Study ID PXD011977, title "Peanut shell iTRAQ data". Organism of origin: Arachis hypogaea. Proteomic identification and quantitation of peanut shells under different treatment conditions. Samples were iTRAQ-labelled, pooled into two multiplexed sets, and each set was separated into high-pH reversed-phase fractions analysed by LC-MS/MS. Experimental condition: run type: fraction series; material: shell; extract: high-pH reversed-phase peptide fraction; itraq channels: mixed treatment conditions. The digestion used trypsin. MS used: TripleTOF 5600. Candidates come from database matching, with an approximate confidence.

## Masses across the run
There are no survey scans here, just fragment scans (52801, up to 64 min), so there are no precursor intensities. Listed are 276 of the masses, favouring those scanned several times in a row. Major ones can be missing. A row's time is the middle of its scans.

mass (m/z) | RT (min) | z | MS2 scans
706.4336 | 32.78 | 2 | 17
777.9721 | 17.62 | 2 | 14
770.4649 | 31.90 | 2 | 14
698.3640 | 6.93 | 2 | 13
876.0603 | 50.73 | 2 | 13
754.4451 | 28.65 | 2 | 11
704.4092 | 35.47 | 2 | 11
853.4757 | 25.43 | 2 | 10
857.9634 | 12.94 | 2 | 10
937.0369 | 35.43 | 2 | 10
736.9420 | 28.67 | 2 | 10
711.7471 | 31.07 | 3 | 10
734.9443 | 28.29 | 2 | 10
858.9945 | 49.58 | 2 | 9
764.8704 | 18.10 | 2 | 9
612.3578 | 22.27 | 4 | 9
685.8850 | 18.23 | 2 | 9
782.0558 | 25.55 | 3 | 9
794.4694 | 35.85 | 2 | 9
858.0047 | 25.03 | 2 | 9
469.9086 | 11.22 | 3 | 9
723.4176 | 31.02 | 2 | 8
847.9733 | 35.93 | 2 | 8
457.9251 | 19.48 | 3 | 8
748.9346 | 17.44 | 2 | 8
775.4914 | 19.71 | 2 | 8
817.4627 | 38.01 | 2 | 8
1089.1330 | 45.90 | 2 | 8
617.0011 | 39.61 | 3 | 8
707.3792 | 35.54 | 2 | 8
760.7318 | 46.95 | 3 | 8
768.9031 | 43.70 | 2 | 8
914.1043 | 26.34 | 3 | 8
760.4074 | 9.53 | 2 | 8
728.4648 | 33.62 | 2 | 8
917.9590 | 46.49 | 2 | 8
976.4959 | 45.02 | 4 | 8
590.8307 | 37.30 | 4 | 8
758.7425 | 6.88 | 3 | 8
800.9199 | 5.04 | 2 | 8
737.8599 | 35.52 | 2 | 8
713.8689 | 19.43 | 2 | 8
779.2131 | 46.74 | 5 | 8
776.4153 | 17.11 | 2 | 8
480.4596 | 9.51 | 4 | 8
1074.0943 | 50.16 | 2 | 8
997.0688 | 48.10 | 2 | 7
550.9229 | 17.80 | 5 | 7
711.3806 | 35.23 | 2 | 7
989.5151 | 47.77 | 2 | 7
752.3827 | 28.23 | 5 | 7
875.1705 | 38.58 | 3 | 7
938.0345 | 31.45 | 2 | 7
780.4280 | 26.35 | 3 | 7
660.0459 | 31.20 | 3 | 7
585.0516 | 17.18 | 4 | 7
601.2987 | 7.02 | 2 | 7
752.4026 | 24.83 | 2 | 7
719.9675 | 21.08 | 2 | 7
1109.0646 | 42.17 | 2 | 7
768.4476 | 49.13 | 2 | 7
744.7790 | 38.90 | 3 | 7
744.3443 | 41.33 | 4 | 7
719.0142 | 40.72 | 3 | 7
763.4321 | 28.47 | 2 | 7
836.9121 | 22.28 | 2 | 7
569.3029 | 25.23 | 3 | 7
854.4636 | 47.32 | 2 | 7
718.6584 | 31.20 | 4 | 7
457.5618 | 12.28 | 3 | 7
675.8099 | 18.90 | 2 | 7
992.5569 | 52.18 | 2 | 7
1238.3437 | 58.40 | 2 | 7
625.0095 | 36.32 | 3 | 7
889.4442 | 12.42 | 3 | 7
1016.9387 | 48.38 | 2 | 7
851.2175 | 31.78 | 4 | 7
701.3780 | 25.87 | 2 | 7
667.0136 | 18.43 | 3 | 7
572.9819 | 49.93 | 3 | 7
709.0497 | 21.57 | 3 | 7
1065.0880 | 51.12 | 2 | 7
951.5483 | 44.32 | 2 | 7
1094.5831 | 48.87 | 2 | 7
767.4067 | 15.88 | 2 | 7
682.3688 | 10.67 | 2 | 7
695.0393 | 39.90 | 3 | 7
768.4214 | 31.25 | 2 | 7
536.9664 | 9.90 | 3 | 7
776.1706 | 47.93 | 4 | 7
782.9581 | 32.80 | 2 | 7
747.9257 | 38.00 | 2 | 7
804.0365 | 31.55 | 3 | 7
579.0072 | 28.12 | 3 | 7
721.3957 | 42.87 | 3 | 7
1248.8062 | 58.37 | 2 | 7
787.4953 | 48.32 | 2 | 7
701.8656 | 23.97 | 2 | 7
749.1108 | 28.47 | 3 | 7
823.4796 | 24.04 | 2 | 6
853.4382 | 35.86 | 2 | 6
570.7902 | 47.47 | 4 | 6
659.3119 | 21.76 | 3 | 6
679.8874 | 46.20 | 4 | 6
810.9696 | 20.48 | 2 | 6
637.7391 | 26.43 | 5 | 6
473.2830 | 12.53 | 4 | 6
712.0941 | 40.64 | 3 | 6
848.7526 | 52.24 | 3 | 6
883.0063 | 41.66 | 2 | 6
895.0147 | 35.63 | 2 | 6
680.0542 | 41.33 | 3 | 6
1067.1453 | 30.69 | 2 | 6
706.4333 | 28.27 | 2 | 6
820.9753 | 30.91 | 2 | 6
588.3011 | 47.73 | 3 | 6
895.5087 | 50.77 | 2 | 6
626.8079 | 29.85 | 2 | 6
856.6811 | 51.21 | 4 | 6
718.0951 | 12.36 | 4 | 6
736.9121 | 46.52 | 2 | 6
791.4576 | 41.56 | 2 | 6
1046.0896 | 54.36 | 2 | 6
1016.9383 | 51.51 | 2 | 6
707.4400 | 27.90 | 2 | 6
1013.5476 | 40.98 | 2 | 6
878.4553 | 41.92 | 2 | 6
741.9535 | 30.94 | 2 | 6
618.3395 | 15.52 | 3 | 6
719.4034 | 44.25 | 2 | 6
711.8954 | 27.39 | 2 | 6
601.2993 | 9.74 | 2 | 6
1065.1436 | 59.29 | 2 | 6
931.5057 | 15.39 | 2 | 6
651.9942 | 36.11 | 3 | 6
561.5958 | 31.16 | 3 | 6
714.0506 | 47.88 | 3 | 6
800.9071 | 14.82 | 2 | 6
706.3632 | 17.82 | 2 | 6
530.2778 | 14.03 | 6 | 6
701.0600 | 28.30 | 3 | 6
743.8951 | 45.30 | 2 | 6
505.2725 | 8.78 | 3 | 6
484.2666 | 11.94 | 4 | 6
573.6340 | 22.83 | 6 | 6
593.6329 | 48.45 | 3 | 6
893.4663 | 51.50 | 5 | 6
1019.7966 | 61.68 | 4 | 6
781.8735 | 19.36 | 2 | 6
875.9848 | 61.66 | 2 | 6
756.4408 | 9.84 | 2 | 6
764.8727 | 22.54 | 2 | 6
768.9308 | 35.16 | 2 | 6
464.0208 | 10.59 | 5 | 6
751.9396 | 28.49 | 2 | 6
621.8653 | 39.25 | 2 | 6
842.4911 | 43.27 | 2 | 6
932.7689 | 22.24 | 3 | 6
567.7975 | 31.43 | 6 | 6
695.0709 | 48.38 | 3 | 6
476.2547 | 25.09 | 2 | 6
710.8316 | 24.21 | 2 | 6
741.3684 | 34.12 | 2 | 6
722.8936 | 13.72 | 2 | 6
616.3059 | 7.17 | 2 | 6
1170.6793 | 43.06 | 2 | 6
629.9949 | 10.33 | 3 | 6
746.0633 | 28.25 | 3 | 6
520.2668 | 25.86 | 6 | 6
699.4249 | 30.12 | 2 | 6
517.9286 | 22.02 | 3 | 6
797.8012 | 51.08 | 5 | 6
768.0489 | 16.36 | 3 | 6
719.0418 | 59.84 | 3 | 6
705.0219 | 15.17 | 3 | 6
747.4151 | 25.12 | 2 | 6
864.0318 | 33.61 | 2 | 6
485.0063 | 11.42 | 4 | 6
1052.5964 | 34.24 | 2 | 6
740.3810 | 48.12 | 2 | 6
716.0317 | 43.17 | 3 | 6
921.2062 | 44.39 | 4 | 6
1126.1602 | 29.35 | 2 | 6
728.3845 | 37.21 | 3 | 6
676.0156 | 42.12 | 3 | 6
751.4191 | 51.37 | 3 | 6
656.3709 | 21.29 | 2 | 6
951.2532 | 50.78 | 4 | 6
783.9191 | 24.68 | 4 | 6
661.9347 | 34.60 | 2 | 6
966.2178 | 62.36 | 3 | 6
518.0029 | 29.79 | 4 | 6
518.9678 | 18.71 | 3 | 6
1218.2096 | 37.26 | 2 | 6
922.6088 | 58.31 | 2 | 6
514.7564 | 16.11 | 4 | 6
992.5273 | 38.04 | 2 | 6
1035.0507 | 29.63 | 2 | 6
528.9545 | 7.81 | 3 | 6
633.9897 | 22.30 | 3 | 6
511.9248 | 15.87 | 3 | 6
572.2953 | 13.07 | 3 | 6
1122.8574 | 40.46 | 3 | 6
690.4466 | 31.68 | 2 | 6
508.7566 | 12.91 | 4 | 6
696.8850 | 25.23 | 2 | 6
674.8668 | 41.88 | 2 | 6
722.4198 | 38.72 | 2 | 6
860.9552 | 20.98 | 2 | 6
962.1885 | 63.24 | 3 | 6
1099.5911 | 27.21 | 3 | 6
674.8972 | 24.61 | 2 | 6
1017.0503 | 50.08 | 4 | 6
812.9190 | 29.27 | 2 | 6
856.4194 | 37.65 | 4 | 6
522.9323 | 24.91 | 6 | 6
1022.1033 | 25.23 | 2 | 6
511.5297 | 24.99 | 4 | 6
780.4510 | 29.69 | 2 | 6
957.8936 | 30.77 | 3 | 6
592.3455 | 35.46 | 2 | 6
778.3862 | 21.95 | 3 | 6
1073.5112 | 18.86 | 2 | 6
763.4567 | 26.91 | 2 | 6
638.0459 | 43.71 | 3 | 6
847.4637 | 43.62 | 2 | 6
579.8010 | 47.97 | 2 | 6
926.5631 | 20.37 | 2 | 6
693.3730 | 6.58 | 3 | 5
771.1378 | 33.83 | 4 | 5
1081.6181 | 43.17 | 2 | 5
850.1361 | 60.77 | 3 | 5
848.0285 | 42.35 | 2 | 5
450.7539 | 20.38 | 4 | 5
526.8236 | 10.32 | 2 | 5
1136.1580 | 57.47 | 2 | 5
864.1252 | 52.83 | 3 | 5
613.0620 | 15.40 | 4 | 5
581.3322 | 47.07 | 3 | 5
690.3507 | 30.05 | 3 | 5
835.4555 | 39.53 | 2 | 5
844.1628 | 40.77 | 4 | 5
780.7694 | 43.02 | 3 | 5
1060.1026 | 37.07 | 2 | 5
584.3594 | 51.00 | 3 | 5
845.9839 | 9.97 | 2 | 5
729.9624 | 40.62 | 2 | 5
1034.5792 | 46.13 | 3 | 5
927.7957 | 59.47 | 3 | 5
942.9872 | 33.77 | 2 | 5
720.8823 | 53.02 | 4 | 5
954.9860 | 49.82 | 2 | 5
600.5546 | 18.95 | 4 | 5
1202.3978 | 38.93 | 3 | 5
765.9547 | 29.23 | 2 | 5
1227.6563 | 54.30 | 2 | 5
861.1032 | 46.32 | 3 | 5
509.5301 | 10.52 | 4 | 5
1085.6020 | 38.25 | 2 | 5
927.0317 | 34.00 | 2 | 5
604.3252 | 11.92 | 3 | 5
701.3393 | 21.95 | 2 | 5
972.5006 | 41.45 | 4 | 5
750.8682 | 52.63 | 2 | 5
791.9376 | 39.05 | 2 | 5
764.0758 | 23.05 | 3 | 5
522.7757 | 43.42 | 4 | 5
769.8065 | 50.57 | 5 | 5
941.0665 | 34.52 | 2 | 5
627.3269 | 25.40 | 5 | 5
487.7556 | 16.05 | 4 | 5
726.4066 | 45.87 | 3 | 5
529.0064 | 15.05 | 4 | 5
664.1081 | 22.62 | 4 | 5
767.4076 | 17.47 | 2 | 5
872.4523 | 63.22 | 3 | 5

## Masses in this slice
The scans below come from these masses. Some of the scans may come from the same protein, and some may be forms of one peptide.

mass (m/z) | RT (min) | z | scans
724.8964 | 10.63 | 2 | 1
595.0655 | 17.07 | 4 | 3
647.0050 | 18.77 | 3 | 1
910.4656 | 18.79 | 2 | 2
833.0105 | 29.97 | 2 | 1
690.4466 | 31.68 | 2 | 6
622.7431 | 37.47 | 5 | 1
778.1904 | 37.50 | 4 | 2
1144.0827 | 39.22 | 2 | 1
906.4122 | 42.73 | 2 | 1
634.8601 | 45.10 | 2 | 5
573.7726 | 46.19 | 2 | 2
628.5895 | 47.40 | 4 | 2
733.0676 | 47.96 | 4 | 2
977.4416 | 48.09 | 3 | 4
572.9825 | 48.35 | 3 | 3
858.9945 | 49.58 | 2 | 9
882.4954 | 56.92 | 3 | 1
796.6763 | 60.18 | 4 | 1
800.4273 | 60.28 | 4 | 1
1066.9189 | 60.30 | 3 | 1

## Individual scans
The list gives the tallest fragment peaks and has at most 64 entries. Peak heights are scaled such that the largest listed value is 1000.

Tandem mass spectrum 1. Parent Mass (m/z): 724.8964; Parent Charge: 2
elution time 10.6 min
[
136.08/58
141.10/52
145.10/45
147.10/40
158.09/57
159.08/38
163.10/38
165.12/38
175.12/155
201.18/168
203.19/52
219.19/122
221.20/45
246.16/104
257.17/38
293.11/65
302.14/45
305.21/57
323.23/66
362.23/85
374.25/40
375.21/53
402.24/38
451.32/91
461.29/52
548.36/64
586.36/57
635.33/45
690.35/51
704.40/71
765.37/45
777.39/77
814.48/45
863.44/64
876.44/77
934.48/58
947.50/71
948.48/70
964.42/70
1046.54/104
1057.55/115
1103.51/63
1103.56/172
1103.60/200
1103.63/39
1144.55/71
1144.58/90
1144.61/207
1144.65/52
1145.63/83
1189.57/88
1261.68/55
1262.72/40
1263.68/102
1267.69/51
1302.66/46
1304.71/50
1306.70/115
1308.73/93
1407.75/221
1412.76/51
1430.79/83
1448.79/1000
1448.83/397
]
Peptide: (itraq8)-SNEEVAIQVR, highly likely, 90%
Protein: Methyltransferase FkbM domain-containing protein (Ahy_A07g034548, A0A445CC56)
Interpreted peaks:
  158.09 y_1-NH3
  175.12 y_1
  257.17 y_2-NH3
  402.24 y_3
  586.36 y_5
  635.33 b_3
  814.48 y_7
  863.44 b_5
  934.48 b_6
  1057.55 y_9
  1448.79 precursor

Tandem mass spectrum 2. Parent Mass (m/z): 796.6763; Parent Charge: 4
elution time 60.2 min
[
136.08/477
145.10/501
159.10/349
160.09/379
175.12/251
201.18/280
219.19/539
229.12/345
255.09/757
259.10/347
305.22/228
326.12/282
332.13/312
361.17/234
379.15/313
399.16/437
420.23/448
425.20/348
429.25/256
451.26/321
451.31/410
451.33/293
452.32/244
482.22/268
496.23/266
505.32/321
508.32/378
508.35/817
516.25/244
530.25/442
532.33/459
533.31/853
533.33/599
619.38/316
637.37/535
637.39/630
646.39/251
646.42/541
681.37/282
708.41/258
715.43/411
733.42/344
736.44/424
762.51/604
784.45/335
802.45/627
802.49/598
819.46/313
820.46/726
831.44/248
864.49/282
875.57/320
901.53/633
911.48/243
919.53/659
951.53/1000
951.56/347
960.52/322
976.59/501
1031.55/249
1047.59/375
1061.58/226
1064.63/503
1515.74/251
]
Peptide: (itraq8)-N(deam)ILSSVGAEADDGMIDLLLSQVEGK(itraq8), almost certain, 98%
Protein: 60S acidic ribosomal protein (Ahy_A01g004004, A0A445EUK7)
Interpreted peaks:
  420.23 b_1
  451.31 y_1
  505.32 a_2
  508.35 y_2
  533.33 b_2
  619.38 y_3-H2O
  637.39 y_3
  646.42 b_3
  715.43 b_4-H2O
  733.42 b_4
  736.44 y_4
  802.45 b_5-H2O
  820.46 b_5
  864.49 y_5
  901.53 b_6-H2O
  911.48 y_14++
  919.53 b_6
  951.53 y_6
  960.52 y_15-NH3++
  1047.59 b_8
  1064.63 y_7

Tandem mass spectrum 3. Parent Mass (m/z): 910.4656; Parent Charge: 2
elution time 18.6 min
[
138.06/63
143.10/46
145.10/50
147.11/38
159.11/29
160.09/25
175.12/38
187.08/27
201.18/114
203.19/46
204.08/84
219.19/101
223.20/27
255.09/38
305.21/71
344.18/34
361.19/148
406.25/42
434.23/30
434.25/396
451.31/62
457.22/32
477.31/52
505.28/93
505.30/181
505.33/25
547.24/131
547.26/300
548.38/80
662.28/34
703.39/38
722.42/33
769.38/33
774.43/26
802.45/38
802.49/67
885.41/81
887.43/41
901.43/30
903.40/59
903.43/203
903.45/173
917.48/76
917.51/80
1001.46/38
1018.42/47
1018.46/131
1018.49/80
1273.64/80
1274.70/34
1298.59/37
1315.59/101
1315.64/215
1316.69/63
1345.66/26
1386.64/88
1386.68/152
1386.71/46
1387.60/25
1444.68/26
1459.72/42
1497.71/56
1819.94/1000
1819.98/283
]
Peptide: (itraq8)-EAPTVN(deam)QIDGEWR, almost certain, 99%
Protein: Coatomer subunit delta (Ahy_A09g041969, A0A445BEC7)
Interpreted peaks:
  305.21 whole tag
  344.18 y_2-NH3
  361.19 y_2
  406.25 a_1
  434.25 b_1
  477.31 a_2
  505.30 b_2
  547.26 y_4
  662.28 y_5
  703.39 b_4
  802.45 b_5
  885.41 y_7-H2O
  903.43 y_7
  917.48 b_6
  1018.46 y_8
  1273.64 b_9
  1298.59 y_11-NH3
  1315.64 y_11
  1386.68 y_12
  1459.72 b_11

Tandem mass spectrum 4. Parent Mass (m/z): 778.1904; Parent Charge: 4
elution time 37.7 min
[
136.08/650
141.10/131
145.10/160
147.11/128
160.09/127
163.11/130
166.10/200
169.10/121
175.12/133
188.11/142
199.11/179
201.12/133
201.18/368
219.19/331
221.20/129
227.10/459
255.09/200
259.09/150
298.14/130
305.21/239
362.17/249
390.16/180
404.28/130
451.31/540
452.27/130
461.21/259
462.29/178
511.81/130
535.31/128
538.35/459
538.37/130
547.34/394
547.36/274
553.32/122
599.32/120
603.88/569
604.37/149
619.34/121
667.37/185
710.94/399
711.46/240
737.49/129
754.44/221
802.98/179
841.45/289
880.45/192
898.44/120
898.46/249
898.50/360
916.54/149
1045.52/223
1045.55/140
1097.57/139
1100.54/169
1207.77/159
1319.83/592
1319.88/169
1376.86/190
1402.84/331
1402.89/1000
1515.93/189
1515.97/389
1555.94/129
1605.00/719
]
Peptide: (itraq8)-K(itraq8)GEVALLTIAPEYAFGSSESK(itraq8), almost certain, 99%
Protein: peptidylprolyl isomerase (Ahy_A09g045817, A0A445BN90)
Interpreted peaks:
  136.08 Y immonium
  169.10 internal-AP
  227.10 internal-PE
  305.21 whole tag
  390.16 internal-PEY
  451.31 y_1
  462.29 b_3++
  511.81 b_4++
  538.35 y_2
  547.34 b_5++
  603.88 b_6++
  710.94 b_8++
  754.44 y_4
  841.45 y_5
  880.45 y_6-H2O
  898.50 y_6
  1045.55 y_7
  1319.83 b_7
  1402.89 b_8-H2O
  1515.97 b_9-H2O
  1605.00 b_10

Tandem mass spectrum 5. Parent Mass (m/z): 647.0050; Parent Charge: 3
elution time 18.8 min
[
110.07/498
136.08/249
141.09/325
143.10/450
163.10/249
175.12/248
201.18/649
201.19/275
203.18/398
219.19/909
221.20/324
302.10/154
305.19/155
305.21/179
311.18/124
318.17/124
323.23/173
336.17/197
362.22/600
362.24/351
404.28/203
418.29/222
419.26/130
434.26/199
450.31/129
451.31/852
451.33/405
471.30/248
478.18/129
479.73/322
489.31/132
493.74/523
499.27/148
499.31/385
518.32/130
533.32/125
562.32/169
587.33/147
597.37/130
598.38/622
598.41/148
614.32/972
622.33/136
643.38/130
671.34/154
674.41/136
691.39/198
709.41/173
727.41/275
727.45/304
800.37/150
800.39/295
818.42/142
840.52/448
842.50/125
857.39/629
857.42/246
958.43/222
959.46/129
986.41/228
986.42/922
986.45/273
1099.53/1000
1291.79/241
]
Peptide: (itraq8)-GHDGEGELLEFK(itraq8), almost certain, 99%
Protein: peptidylprolyl isomerase (Ahy_A09g045817, A0A445BN90)
Interpreted peaks:
  110.07 H immonium
  305.21 whole tag
  336.17 b_4++
  362.24 b_1
  451.31 y_1
  471.30 a_2
  493.74 b_7++
  533.32 y_6-NH3++
  598.38 y_2
  614.32 b_3
  671.34 b_4
  709.41 y_3-H2O
  800.39 b_5
  840.52 y_4
  857.39 b_6
  986.45 b_7
  1099.53 b_8

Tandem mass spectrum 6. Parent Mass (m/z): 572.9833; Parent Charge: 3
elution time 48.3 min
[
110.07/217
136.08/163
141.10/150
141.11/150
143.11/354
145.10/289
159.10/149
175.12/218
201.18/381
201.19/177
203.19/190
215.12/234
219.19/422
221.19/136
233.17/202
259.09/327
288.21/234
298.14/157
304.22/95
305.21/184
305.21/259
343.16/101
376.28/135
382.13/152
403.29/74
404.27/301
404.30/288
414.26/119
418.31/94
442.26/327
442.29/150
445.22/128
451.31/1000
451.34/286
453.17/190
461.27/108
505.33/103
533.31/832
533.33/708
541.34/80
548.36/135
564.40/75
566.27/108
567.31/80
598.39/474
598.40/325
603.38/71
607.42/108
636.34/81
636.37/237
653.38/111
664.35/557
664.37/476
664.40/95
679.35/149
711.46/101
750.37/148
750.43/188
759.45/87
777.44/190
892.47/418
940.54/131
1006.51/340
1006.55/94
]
Peptide: (itraq8)-VEMIDNLFK(itraq8), almost certain, 99%
Protein: Protein argonaute (Ahy_A07g031552, A0A445C479)
Interpreted peaks:
  305.21 whole tag
  343.16 internal-IDN
  376.28 a_1
  451.31 y_1
  505.33 a_2
  533.31 b_2
  567.31 precursor-NH3+++
  598.39 y_2
  636.37 a_3
  711.46 y_3
  777.44 b_4
  892.47 b_5
  940.54 y_5
  1006.51 b_6

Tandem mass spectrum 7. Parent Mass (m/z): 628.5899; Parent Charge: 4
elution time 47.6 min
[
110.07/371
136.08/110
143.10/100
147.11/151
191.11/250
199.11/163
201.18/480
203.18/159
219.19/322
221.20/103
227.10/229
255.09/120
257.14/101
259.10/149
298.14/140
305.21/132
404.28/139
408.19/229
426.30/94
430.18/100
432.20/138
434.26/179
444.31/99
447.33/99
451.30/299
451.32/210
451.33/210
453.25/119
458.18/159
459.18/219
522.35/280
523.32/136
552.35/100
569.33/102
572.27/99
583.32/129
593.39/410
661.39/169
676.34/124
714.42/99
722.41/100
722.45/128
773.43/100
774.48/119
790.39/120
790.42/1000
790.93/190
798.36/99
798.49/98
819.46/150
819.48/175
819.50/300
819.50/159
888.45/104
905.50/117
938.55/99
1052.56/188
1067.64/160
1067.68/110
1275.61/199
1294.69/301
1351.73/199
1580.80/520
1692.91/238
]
Peptide: (itraq8)-ESIRDFIEGLDIPEAAK(itraq8), almost certain, 99%
Protein: Adenylosuccinate lyase (Ahy_B08g091009, A0A444Y1C4)
Interpreted peaks:
  434.26 b_1
  451.32 y_1
  453.25 b_5++
  522.35 y_2
  583.32 b_7++
  593.39 y_3
  790.42 b_11++
  819.50 y_5
  905.50 b_5
  1052.56 b_6
  1294.69 b_8
  1351.73 b_9
  1692.91 b_12

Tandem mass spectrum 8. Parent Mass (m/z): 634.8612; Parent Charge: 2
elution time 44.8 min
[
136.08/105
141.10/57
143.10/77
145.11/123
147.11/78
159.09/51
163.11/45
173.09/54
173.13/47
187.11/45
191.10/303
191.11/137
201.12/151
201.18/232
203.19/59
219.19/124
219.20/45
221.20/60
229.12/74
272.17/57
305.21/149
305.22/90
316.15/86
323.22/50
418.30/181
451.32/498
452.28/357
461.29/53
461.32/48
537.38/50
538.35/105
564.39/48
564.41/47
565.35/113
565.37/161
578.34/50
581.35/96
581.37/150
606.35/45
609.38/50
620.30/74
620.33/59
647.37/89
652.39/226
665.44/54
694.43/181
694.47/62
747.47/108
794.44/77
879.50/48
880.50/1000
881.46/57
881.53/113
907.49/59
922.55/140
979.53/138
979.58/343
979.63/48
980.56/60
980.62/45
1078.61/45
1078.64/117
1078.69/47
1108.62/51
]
Peptide: (itraq8)-FISIDVVTA, almost certain, 99%
Protein: Metalloenzyme domain-containing protein (Ahy_A04g017392, A0A445DAY3)
Interpreted peaks:
  173.09 y_2-H2O
  191.10 y_2
  316.15 internal-SID
  452.28 b_1
  537.38 a_2
  565.37 b_2
  652.39 b_3
  747.47 b_4-H2O
  880.50 b_5
  979.58 b_6
  1078.64 b_7

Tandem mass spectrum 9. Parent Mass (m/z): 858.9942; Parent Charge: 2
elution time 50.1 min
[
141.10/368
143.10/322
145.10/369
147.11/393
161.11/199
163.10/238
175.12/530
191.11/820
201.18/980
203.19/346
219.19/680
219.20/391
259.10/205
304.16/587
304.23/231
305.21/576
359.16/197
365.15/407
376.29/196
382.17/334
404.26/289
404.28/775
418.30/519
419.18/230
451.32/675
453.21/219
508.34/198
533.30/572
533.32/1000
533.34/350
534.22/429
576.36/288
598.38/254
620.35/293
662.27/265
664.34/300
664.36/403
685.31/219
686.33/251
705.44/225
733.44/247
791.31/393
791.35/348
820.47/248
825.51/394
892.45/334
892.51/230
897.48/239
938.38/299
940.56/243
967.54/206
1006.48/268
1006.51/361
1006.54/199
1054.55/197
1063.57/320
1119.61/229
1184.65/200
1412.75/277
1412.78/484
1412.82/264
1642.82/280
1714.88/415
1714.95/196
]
The same neutral mass as scan 6, at another charge, but 2 min later. The peaks in common include scan 6's b_2, b_6, y_1, y_2 and y_5.
Peptide: (itraq8)-VEMIDNLFK(itraq8), almost certain, 99%
Protein: Protein argonaute (Ahy_A07g031552, A0A445C479)
Interpreted peaks:
  305.21 whole tag
  376.29 a_1
  404.28 b_1
  451.32 y_1
  533.32 b_2
  598.38 y_2
  664.36 b_3
  825.51 y_4
  940.56 y_5
  1006.51 b_6
  1119.61 b_7
  1184.65 y_7

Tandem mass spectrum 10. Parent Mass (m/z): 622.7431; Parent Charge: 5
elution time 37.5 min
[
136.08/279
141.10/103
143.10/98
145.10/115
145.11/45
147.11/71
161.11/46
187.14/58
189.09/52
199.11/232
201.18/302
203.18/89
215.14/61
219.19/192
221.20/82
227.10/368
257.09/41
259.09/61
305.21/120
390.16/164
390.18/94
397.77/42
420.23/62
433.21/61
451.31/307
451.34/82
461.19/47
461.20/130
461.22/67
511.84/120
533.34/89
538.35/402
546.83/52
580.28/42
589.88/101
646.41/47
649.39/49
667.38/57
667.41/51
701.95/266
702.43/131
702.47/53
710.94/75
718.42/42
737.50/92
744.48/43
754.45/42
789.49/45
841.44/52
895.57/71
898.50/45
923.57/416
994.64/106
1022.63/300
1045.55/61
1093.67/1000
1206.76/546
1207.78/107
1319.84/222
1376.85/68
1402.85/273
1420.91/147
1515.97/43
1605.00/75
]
The same neutral mass as scan 4, at another charge and at about the same time. Recurring here: that scan's b_7, b_8++, b_10, y_1, y_2, y_5 and y_7.
Peptide: (itraq8)-K(itraq8)GEVALLTIAPEYAFGSSESK(itraq8), almost certain, 99%
Protein: peptidylprolyl isomerase (Ahy_A09g045817, A0A445BN90)
Interpreted peaks:
  136.08 Y immonium
  187.14 internal-LT-CO
  199.11 internal-PE-CO
  215.14 internal-LT
  227.10 internal-PE
  390.16 internal-PEY
  397.77 b_2++
  451.31 y_1
  461.20 internal-APEY
  511.84 b_4++
  538.35 y_2
  649.39 y_3-H2O
  667.38 y_3
  701.95 b_8-H2O++
  702.43 b_8-NH3++
  710.94 b_8++
  737.50 b_1
  841.44 y_5
  895.57 a_3
  923.57 b_3
  1022.63 b_4
  1045.55 y_7
  1093.67 b_5
  1206.76 b_6
  1319.84 b_7
  1420.91 b_8
  1515.97 b_9-H2O
  1605.00 b_10

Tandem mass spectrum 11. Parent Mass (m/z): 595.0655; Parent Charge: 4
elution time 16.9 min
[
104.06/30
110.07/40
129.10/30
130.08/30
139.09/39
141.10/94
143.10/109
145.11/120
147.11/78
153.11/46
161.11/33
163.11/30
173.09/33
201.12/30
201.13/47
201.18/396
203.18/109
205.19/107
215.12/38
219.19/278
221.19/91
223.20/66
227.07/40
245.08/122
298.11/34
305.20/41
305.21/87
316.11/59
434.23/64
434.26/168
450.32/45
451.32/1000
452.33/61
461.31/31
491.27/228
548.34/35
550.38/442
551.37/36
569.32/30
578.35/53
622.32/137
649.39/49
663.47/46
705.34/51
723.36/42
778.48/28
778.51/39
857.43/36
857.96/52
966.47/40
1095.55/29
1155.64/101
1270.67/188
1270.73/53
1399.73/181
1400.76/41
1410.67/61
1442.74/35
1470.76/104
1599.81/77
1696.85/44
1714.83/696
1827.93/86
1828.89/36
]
Peptide: (itraq8)-EGMTK(itraq8)DEAEDLVK(itraq8), almost certain, 99%
Protein: Proteasome subunit beta (Ahy_A10g048019, A0A445B427)
Interpreted peaks:
  104.06 M immonium
  245.08 internal-DE
  305.21 whole tag
  316.11 internal-DEA
  434.26 b_1
  451.32 y_1
  491.27 b_2
  548.34 internal-K(itraq8)D
  550.38 y_2
  569.32 b_5-H2O++
  622.32 b_3
  663.47 y_3
  723.36 b_4
  1270.67 b_6
  1399.73 b_7
  1470.76 b_8
  1599.81 b_9
  1696.85 b_10-H2O
  1714.83 b_10
  1827.93 b_11

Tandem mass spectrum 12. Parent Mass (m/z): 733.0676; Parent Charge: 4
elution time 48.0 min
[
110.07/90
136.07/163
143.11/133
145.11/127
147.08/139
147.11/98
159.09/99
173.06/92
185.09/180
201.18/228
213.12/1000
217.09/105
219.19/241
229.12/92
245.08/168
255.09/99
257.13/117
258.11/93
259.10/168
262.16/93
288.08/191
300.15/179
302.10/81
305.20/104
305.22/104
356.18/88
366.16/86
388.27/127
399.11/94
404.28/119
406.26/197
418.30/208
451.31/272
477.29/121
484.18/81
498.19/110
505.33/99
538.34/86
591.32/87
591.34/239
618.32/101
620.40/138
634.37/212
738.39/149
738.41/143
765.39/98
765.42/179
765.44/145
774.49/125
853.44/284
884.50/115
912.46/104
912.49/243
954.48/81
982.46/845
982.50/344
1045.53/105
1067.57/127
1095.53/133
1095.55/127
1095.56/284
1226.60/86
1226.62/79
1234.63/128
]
Peptide: (itraq8)-TANFDELMAAAAAEDGENGDIDEQGA, highly likely, 90%
Protein: DNA/RNA-binding protein Alba-like domain-containing protein (Ahy_A07g037378, A0A445CIK1)
Interpreted peaks:
  147.08 y_2
  257.13 y_3-H2O
  258.11 y_3-NH3
  302.10 internal-EDG
  406.26 b_1
  477.29 b_2
  591.34 b_3
  738.41 b_4
  853.44 b_5
  982.46 b_6
  1067.57 a_7
  1095.56 b_7
  1226.60 b_8

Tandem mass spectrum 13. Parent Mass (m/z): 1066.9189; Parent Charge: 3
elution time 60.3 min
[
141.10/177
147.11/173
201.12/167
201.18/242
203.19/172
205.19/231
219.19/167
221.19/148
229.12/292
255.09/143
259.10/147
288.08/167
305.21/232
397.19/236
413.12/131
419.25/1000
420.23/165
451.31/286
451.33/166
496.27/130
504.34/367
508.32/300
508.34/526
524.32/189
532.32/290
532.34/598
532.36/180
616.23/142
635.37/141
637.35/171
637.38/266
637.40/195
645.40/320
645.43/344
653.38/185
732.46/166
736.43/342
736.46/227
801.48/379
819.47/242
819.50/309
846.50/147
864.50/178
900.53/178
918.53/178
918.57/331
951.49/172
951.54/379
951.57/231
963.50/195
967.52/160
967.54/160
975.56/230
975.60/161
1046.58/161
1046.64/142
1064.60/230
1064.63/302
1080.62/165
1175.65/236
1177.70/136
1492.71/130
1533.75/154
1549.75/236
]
Compared with scan 2, the neutral mass is about 15.06 Da heavier. Shared peaks include scan 2's y_2, y_3, y_4, y_5, y_6 and y_7.
Peptide: (itraq8)-NILSSVGAEADDGM(ox)IDLLLSQVEGK(itraq8), almost certain, 99%
Protein: 60S acidic ribosomal protein (Ahy_A01g004004, A0A445EUK7)
Interpreted peaks:
  201.12 internal-LS
  305.21 whole tag
  419.25 b_1
  504.34 a_2
  508.34 y_2
  532.34 b_2
  637.38 y_3
  645.43 b_3
  732.46 b_4
  736.46 y_4
  801.48 b_5-H2O
  819.50 b_5
  846.50 y_5-H2O
  864.50 y_5
  900.53 b_6-H2O
  918.57 b_6
  951.54 y_6
  1064.63 y_7
  1175.65 b_9
  1177.70 y_8
  1533.75 b_13

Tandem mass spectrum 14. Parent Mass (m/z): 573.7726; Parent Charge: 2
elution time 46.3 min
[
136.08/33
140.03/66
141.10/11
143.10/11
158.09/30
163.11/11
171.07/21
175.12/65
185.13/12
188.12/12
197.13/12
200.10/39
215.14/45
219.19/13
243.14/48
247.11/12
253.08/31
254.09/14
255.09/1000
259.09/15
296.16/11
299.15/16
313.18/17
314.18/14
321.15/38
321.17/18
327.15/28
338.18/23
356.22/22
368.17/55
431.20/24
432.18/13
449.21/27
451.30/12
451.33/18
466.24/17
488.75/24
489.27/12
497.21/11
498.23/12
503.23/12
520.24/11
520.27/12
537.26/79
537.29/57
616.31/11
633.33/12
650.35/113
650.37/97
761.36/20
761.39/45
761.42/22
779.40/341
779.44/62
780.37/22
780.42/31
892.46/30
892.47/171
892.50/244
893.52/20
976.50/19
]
Peptide: unknown

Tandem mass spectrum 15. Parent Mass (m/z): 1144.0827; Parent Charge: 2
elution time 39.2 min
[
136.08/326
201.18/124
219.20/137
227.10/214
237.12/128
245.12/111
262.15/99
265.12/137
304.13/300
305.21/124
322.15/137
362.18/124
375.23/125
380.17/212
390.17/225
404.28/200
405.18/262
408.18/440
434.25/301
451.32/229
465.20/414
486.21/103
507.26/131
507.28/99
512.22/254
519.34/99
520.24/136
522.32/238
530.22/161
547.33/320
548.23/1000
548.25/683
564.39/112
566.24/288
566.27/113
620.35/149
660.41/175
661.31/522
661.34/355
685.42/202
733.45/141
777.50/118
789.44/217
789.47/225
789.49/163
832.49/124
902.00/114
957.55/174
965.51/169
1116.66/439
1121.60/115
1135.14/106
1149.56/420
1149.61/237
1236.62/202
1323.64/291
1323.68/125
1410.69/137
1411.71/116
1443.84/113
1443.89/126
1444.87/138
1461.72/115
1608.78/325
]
Peptide: (ac)-TTYGTIPTSSSPSSNLEFLSR, almost certain, 99%
Protein: PRA1 family protein (Ahy_A08g038940, A0A444Y919)
Interpreted peaks:
  136.08 Y immonium
  227.10 b_2-H2O
  245.12 b_2
  262.15 y_2
  375.23 y_3
  390.17 b_3-H2O
  408.18 b_3
  465.20 b_4
  548.23 b_5-H2O
  566.24 b_5
  661.31 b_6-H2O
  965.51 y_8
  1149.61 y_10
  1236.62 y_11
  1323.64 y_12
  1410.69 y_13
  1608.78 y_15

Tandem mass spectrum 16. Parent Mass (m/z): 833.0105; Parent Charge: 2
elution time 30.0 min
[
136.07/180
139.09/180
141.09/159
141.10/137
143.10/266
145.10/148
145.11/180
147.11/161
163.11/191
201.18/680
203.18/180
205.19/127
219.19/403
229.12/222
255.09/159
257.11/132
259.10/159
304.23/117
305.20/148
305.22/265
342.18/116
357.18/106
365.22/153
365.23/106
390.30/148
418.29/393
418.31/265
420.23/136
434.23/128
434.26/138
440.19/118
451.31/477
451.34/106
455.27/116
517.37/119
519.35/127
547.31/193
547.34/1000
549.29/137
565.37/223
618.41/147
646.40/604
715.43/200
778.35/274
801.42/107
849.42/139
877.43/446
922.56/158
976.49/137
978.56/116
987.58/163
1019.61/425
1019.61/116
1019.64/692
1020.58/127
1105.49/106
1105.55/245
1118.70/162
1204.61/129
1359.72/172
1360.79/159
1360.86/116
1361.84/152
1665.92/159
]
Peptide: (itraq8)-IEVPPFINK(itraq8), highly likely, 95%
Protein: Metalloenzyme domain-containing protein (Ahy_A04g017392, A0A445DAY3)
Interpreted peaks:
  342.18 internal-PPF
  390.30 a_1
  418.29 b_1
  451.31 y_1
  519.35 a_2
  547.34 b_2
  618.41 a_3
  646.40 b_3
  922.56 y_5
  987.58 b_6
  1019.61 y_6
  1118.70 y_7

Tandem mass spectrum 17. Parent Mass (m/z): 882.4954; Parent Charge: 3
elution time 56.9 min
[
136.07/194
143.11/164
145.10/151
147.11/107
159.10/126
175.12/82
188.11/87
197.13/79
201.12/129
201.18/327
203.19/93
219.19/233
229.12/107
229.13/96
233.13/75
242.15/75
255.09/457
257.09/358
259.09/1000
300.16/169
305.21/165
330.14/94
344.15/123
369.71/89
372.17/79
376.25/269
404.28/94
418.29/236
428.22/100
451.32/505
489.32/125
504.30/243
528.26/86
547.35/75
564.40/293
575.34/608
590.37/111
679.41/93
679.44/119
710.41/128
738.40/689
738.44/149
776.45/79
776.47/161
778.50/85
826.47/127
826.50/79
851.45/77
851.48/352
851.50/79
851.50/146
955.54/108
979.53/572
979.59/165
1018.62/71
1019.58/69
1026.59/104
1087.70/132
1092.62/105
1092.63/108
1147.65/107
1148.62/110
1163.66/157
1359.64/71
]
Peptide: (itraq8)-AQAYIQLADLDLAEFDIK(itraq8), almost certain, 99%
Protein: peptidylprolyl isomerase (Ahy_A09g045817, A0A445BN90)
Interpreted peaks:
  136.07 Y immonium
  300.16 internal-LAD
  305.21 whole tag
  376.25 b_1
  451.32 y_1
  504.30 b_2
  547.35 a_3
  564.40 y_2
  575.34 b_3
  710.41 a_4
  738.40 b_4
  826.50 y_4
  851.50 b_5
  955.54 y_5
  979.53 b_6
  1026.59 y_6
  1092.63 b_7
  1163.66 b_8

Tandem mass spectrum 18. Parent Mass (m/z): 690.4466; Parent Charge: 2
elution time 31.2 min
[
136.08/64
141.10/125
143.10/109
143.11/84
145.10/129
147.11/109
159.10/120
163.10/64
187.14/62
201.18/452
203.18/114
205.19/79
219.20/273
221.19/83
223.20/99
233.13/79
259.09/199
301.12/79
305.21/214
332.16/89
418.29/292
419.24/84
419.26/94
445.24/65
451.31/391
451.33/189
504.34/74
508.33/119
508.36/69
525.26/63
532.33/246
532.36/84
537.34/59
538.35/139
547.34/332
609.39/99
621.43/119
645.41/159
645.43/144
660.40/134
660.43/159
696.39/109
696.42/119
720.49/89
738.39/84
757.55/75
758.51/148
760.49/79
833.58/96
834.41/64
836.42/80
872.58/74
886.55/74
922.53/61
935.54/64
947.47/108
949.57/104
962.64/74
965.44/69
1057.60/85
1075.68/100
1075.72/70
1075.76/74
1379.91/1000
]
Peptide: (itraq8)-IEIVLGK(itraq8), almost certain, 99%
Protein: DNA/RNA-binding protein Alba-like domain-containing protein (Ahy_A07g037378, A0A445CIK1)
Interpreted peaks:
  305.21 whole tag
  418.29 b_1
  451.31 y_1
  508.33 y_2
  547.34 b_2
  621.43 y_3
  660.43 b_3
  720.49 y_4
  833.58 y_5
  872.58 b_5
  962.64 y_6
  1379.91 precursor

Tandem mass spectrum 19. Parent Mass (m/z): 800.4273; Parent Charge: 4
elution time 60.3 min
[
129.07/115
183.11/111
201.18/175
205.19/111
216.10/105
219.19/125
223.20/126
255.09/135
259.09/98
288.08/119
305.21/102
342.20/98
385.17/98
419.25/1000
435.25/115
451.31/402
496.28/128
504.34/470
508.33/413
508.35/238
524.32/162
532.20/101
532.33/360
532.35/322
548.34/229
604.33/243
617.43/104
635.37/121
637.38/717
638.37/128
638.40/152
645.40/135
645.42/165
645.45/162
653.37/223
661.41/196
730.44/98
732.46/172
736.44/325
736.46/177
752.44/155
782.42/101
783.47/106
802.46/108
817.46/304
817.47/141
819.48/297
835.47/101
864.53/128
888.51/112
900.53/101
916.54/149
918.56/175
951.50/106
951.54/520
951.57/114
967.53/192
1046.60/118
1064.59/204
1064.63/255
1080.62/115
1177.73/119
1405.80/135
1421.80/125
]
The same neutral mass as scan 13, at another charge and at about the same time. The peaks in common include that scan's b_4, b_6, y_2, y_3, y_4, y_6, y_7 and y_8.
Peptide: (itraq8)-NILSSVGAEADDGM(ox)IDLLLSQVEGK(itraq8), almost certain, 99%
Protein: 60S acidic ribosomal protein (Ahy_A01g004004, A0A445EUK7)
Interpreted peaks:
  129.07 internal-GA
  216.10 internal-SQ
  288.08 internal-DDG
  419.25 b_1
  451.31 y_1
  504.34 a_2
  508.33 y_2
  532.33 b_2
  617.43 a_3
  637.38 y_3
  645.42 b_3
  732.46 b_4
  736.46 y_4
  802.46 b_5-NH3
  819.48 b_5
  900.53 b_6-H2O
  918.56 b_6
  951.54 y_6
  1046.60 b_8
  1064.63 y_7
  1177.73 y_8
  1405.80 y_10

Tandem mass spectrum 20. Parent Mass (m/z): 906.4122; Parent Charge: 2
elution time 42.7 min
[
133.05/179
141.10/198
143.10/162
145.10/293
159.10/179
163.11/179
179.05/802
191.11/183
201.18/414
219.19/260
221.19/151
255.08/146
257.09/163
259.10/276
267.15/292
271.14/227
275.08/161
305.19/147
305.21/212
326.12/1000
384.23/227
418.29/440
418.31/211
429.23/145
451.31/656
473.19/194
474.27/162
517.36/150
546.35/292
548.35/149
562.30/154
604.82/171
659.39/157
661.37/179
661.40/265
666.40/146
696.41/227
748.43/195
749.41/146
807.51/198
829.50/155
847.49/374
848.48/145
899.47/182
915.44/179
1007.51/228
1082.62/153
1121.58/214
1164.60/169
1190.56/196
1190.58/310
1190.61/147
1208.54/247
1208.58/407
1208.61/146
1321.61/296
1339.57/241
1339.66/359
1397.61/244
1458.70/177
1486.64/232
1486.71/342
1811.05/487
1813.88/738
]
Peptide: (itraq8)-LQDSVC(cam)NSMFFC(cam), almost certain, 99%
Protein: Protein argonaute (Ahy_A07g031552, A0A445C479)
Interpreted peaks:
  179.05 y_1
  326.12 y_2
  418.29 b_1
  473.19 y_3
  546.35 b_2
  661.37 b_3
  748.43 b_4
  829.50 b_5-H2O
  847.49 b_5
  1007.51 b_6
  1121.58 b_7
  1190.58 b_8-H2O
  1208.58 b_8
  1321.61 b_9-H2O
  1339.66 b_9
  1486.71 b_10

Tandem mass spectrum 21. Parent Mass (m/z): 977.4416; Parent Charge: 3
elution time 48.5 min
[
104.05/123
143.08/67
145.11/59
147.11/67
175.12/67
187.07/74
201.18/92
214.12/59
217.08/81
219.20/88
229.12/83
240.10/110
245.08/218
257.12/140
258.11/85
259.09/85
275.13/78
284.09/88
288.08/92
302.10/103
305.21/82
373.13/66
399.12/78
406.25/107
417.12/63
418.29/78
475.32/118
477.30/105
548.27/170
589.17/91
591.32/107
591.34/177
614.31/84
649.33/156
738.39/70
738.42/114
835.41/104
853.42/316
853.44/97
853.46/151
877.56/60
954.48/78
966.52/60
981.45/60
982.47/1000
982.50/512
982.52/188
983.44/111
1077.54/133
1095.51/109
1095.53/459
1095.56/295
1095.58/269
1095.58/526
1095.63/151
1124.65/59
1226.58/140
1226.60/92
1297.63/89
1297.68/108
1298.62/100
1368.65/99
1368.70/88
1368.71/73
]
Peptide: (itraq8)-TANFDELMAAAAAEDGEN(deam)GDIDEQGA, about even, 50% / (itraq8)-TANFDELMAAAAAEDGENGDIDEQGA picked at isotope +1, about even, 40%
A deamidated peptide is hard to tell from a heavier isotope of the unmodified one.
Protein: DNA/RNA-binding protein Alba-like domain-containing protein (Ahy_A07g037378, A0A445CIK1)
Interpreted peaks (first sequence):
  104.05 M immonium
  214.12 internal-AAA
  257.12 y_3-H2O
  258.11 y_3-NH3
  275.13 y_3
  288.08 internal-N(deam)GD
  373.13 internal-DEQ
  406.25 b_1
  417.12 internal-DGEN(deam)
  477.30 b_2
  591.34 b_3
  738.42 b_4
  835.41 b_5-H2O
  853.44 b_5
  954.48 a_6
  982.47 b_6
  1077.54 b_7-H2O
  1095.56 b_7
  1226.60 b_8
  1297.63 b_9
  1368.70 b_10

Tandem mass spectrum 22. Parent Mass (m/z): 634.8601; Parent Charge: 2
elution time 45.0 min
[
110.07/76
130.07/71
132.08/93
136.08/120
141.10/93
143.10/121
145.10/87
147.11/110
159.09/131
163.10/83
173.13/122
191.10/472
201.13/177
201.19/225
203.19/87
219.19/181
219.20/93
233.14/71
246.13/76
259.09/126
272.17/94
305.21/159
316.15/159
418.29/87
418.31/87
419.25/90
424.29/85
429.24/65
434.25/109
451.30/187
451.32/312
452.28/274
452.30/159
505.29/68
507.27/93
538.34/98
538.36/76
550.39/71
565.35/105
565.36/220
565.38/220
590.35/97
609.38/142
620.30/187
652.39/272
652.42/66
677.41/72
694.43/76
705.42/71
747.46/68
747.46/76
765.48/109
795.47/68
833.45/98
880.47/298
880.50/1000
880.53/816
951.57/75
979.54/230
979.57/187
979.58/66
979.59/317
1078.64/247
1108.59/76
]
The same precursor as scan 8 and at about the same time. Shared peaks include scan 8's b_1, b_2, b_3, b_5, b_6, b_7 and y_2.
Peptide: (itraq8)-FISIDVVTA, almost certain, 99%
Protein: Metalloenzyme domain-containing protein (Ahy_A04g017392, A0A445DAY3)
Interpreted peaks:
  191.10 y_2
  272.17 y_3-H2O
  305.21 whole tag
  316.15 internal-SID
  424.29 a_1
  452.28 b_1
  565.36 b_2
  652.39 b_3
  747.46 b_4-H2O
  765.48 b_4
  880.50 b_5
  951.57 a_6
  979.58 b_6
  1078.64 b_7

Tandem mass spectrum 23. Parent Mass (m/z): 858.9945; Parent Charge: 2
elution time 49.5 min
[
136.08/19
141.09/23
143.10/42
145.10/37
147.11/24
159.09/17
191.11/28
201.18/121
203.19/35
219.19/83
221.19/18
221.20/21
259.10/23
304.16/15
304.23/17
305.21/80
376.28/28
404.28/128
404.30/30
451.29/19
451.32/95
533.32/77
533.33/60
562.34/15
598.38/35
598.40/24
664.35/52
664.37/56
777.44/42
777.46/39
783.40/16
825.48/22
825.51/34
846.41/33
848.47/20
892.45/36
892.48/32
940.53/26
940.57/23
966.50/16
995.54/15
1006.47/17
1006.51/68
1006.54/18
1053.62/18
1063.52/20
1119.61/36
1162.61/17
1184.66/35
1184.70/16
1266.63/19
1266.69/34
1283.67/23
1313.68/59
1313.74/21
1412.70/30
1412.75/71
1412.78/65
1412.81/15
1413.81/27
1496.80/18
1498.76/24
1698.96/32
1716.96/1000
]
The same precursor as scan 9. The peaks in common include that scan's b_2, b_3, b_6, b_7, y_1, y_2, y_4 and y_7.
Peptide: (itraq8)-VEMIDNLFK(itraq8), almost certain, 99%
Protein: Protein argonaute (Ahy_A07g031552, A0A445C479)
Interpreted peaks:
  305.21 whole tag
  376.28 a_1
  404.28 b_1
  451.32 y_1
  533.32 b_2
  598.38 y_2
  664.37 b_3
  777.44 b_4
  825.51 y_4
  892.48 b_5
  940.53 y_5
  1006.51 b_6
  1053.62 y_6
  1119.61 b_7
  1184.66 y_7
  1266.69 b_8
  1313.68 y_8
  1716.96 precursor

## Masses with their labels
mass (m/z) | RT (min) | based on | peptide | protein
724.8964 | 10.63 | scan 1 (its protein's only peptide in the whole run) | (itraq8)-SNEEVAIQVR | Methyltransferase FkbM domain-containing protein (A0A445CC56) (rests on one peptide)
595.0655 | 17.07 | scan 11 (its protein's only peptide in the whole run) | (itraq8)-EGMTK(itraq8)DEAEDLVK(itraq8) | Proteasome subunit beta (A0A445B427) (rests on one peptide)
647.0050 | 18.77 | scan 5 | (itraq8)-GHDGEGELLEFK(itraq8) | peptidylprolyl isomerase (A0A445BN90)
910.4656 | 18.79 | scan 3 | (itraq8)-EAPTVN(deam)QIDGEWR | Coatomer subunit delta (A0A445BEC7)
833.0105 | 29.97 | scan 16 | (itraq8)-IEVPPFINK(itraq8) | Metalloenzyme domain-containing protein (A0A445DAY3)
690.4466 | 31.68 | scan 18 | (itraq8)-IEIVLGK(itraq8) | DNA/RNA-binding protein Alba-like domain-containing protein (A0A445CIK1)
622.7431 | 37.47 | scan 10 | (itraq8)-K(itraq8)GEVALLTIAPEYAFGSSESK(itraq8) | peptidylprolyl isomerase (A0A445BN90)
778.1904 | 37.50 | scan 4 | (itraq8)-K(itraq8)GEVALLTIAPEYAFGSSESK(itraq8) | peptidylprolyl isomerase (A0A445BN90)
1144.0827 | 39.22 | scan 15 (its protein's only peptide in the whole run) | (ac)-TTYGTIPTSSSPSSNLEFLSR | PRA1 family protein (A0A444Y919) (rests on one peptide)
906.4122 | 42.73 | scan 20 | (itraq8)-LQDSVC(cam)NSMFFC(cam) | Protein argonaute (A0A445C479)
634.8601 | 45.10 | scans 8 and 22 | (itraq8)-FISIDVVTA | Metalloenzyme domain-containing protein (A0A445DAY3)
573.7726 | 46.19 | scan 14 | unassigned | -
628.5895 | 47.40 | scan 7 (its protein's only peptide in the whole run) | (itraq8)-ESIRDFIEGLDIPEAAK(itraq8) | Adenylosuccinate lyase (A0A444Y1C4) (rests on one peptide)
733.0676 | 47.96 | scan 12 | (itraq8)-TANFDELMAAAAAEDGENGDIDEQGA | DNA/RNA-binding protein Alba-like domain-containing protein (A0A445CIK1)
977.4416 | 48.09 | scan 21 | (itraq8)-TANFDELMAAAAAEDGEN(deam)GDIDEQGA (uncertain) | DNA/RNA-binding protein Alba-like domain-containing protein (A0A445CIK1)
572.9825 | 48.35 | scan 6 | (itraq8)-VEMIDNLFK(itraq8) | Protein argonaute (A0A445C479)
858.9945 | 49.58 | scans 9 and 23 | (itraq8)-VEMIDNLFK(itraq8) | Protein argonaute (A0A445C479)
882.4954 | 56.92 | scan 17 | (itraq8)-AQAYIQLADLDLAEFDIK(itraq8) | peptidylprolyl isomerase (A0A445BN90)
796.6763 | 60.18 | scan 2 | (itraq8)-N(deam)ILSSVGAEADDGMIDLLLSQVEGK(itraq8) | 60S acidic ribosomal protein (A0A445EUK7)
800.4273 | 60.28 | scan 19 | (itraq8)-NILSSVGAEADDGM(ox)IDLLLSQVEGK(itraq8) | 60S acidic ribosomal protein (A0A445EUK7)
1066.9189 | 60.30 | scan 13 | (itraq8)-NILSSVGAEADDGM(ox)IDLLLSQVEGK(itraq8) | 60S acidic ribosomal protein (A0A445EUK7)

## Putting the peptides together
- Scans 4, 5, 10 and 17: 3 peptides of peptidylprolyl isomerase (Ahy_A09g045817, A0A445BN90). These scans cover residues 318-329, 348-368 and 497-514 of its 575 residues.
- Scans 6, 9, 20 and 23: 2 peptides of Protein argonaute (Ahy_A07g031552, A0A445C479). These scans cover residues 686-694 and 900-911 of its 911 residues.
- Scans 8, 16 and 22: 2 peptides of Metalloenzyme domain-containing protein (Ahy_A04g017392, A0A445DAY3). These scans cover residues 243-251 and 488-496 of its 496 residues.
- Scans 12, 18 and 21: 2 peptides of DNA/RNA-binding protein Alba-like domain-containing protein (Ahy_A07g037378, A0A445CIK1). These scans cover residues 99-131 of its 131 residues.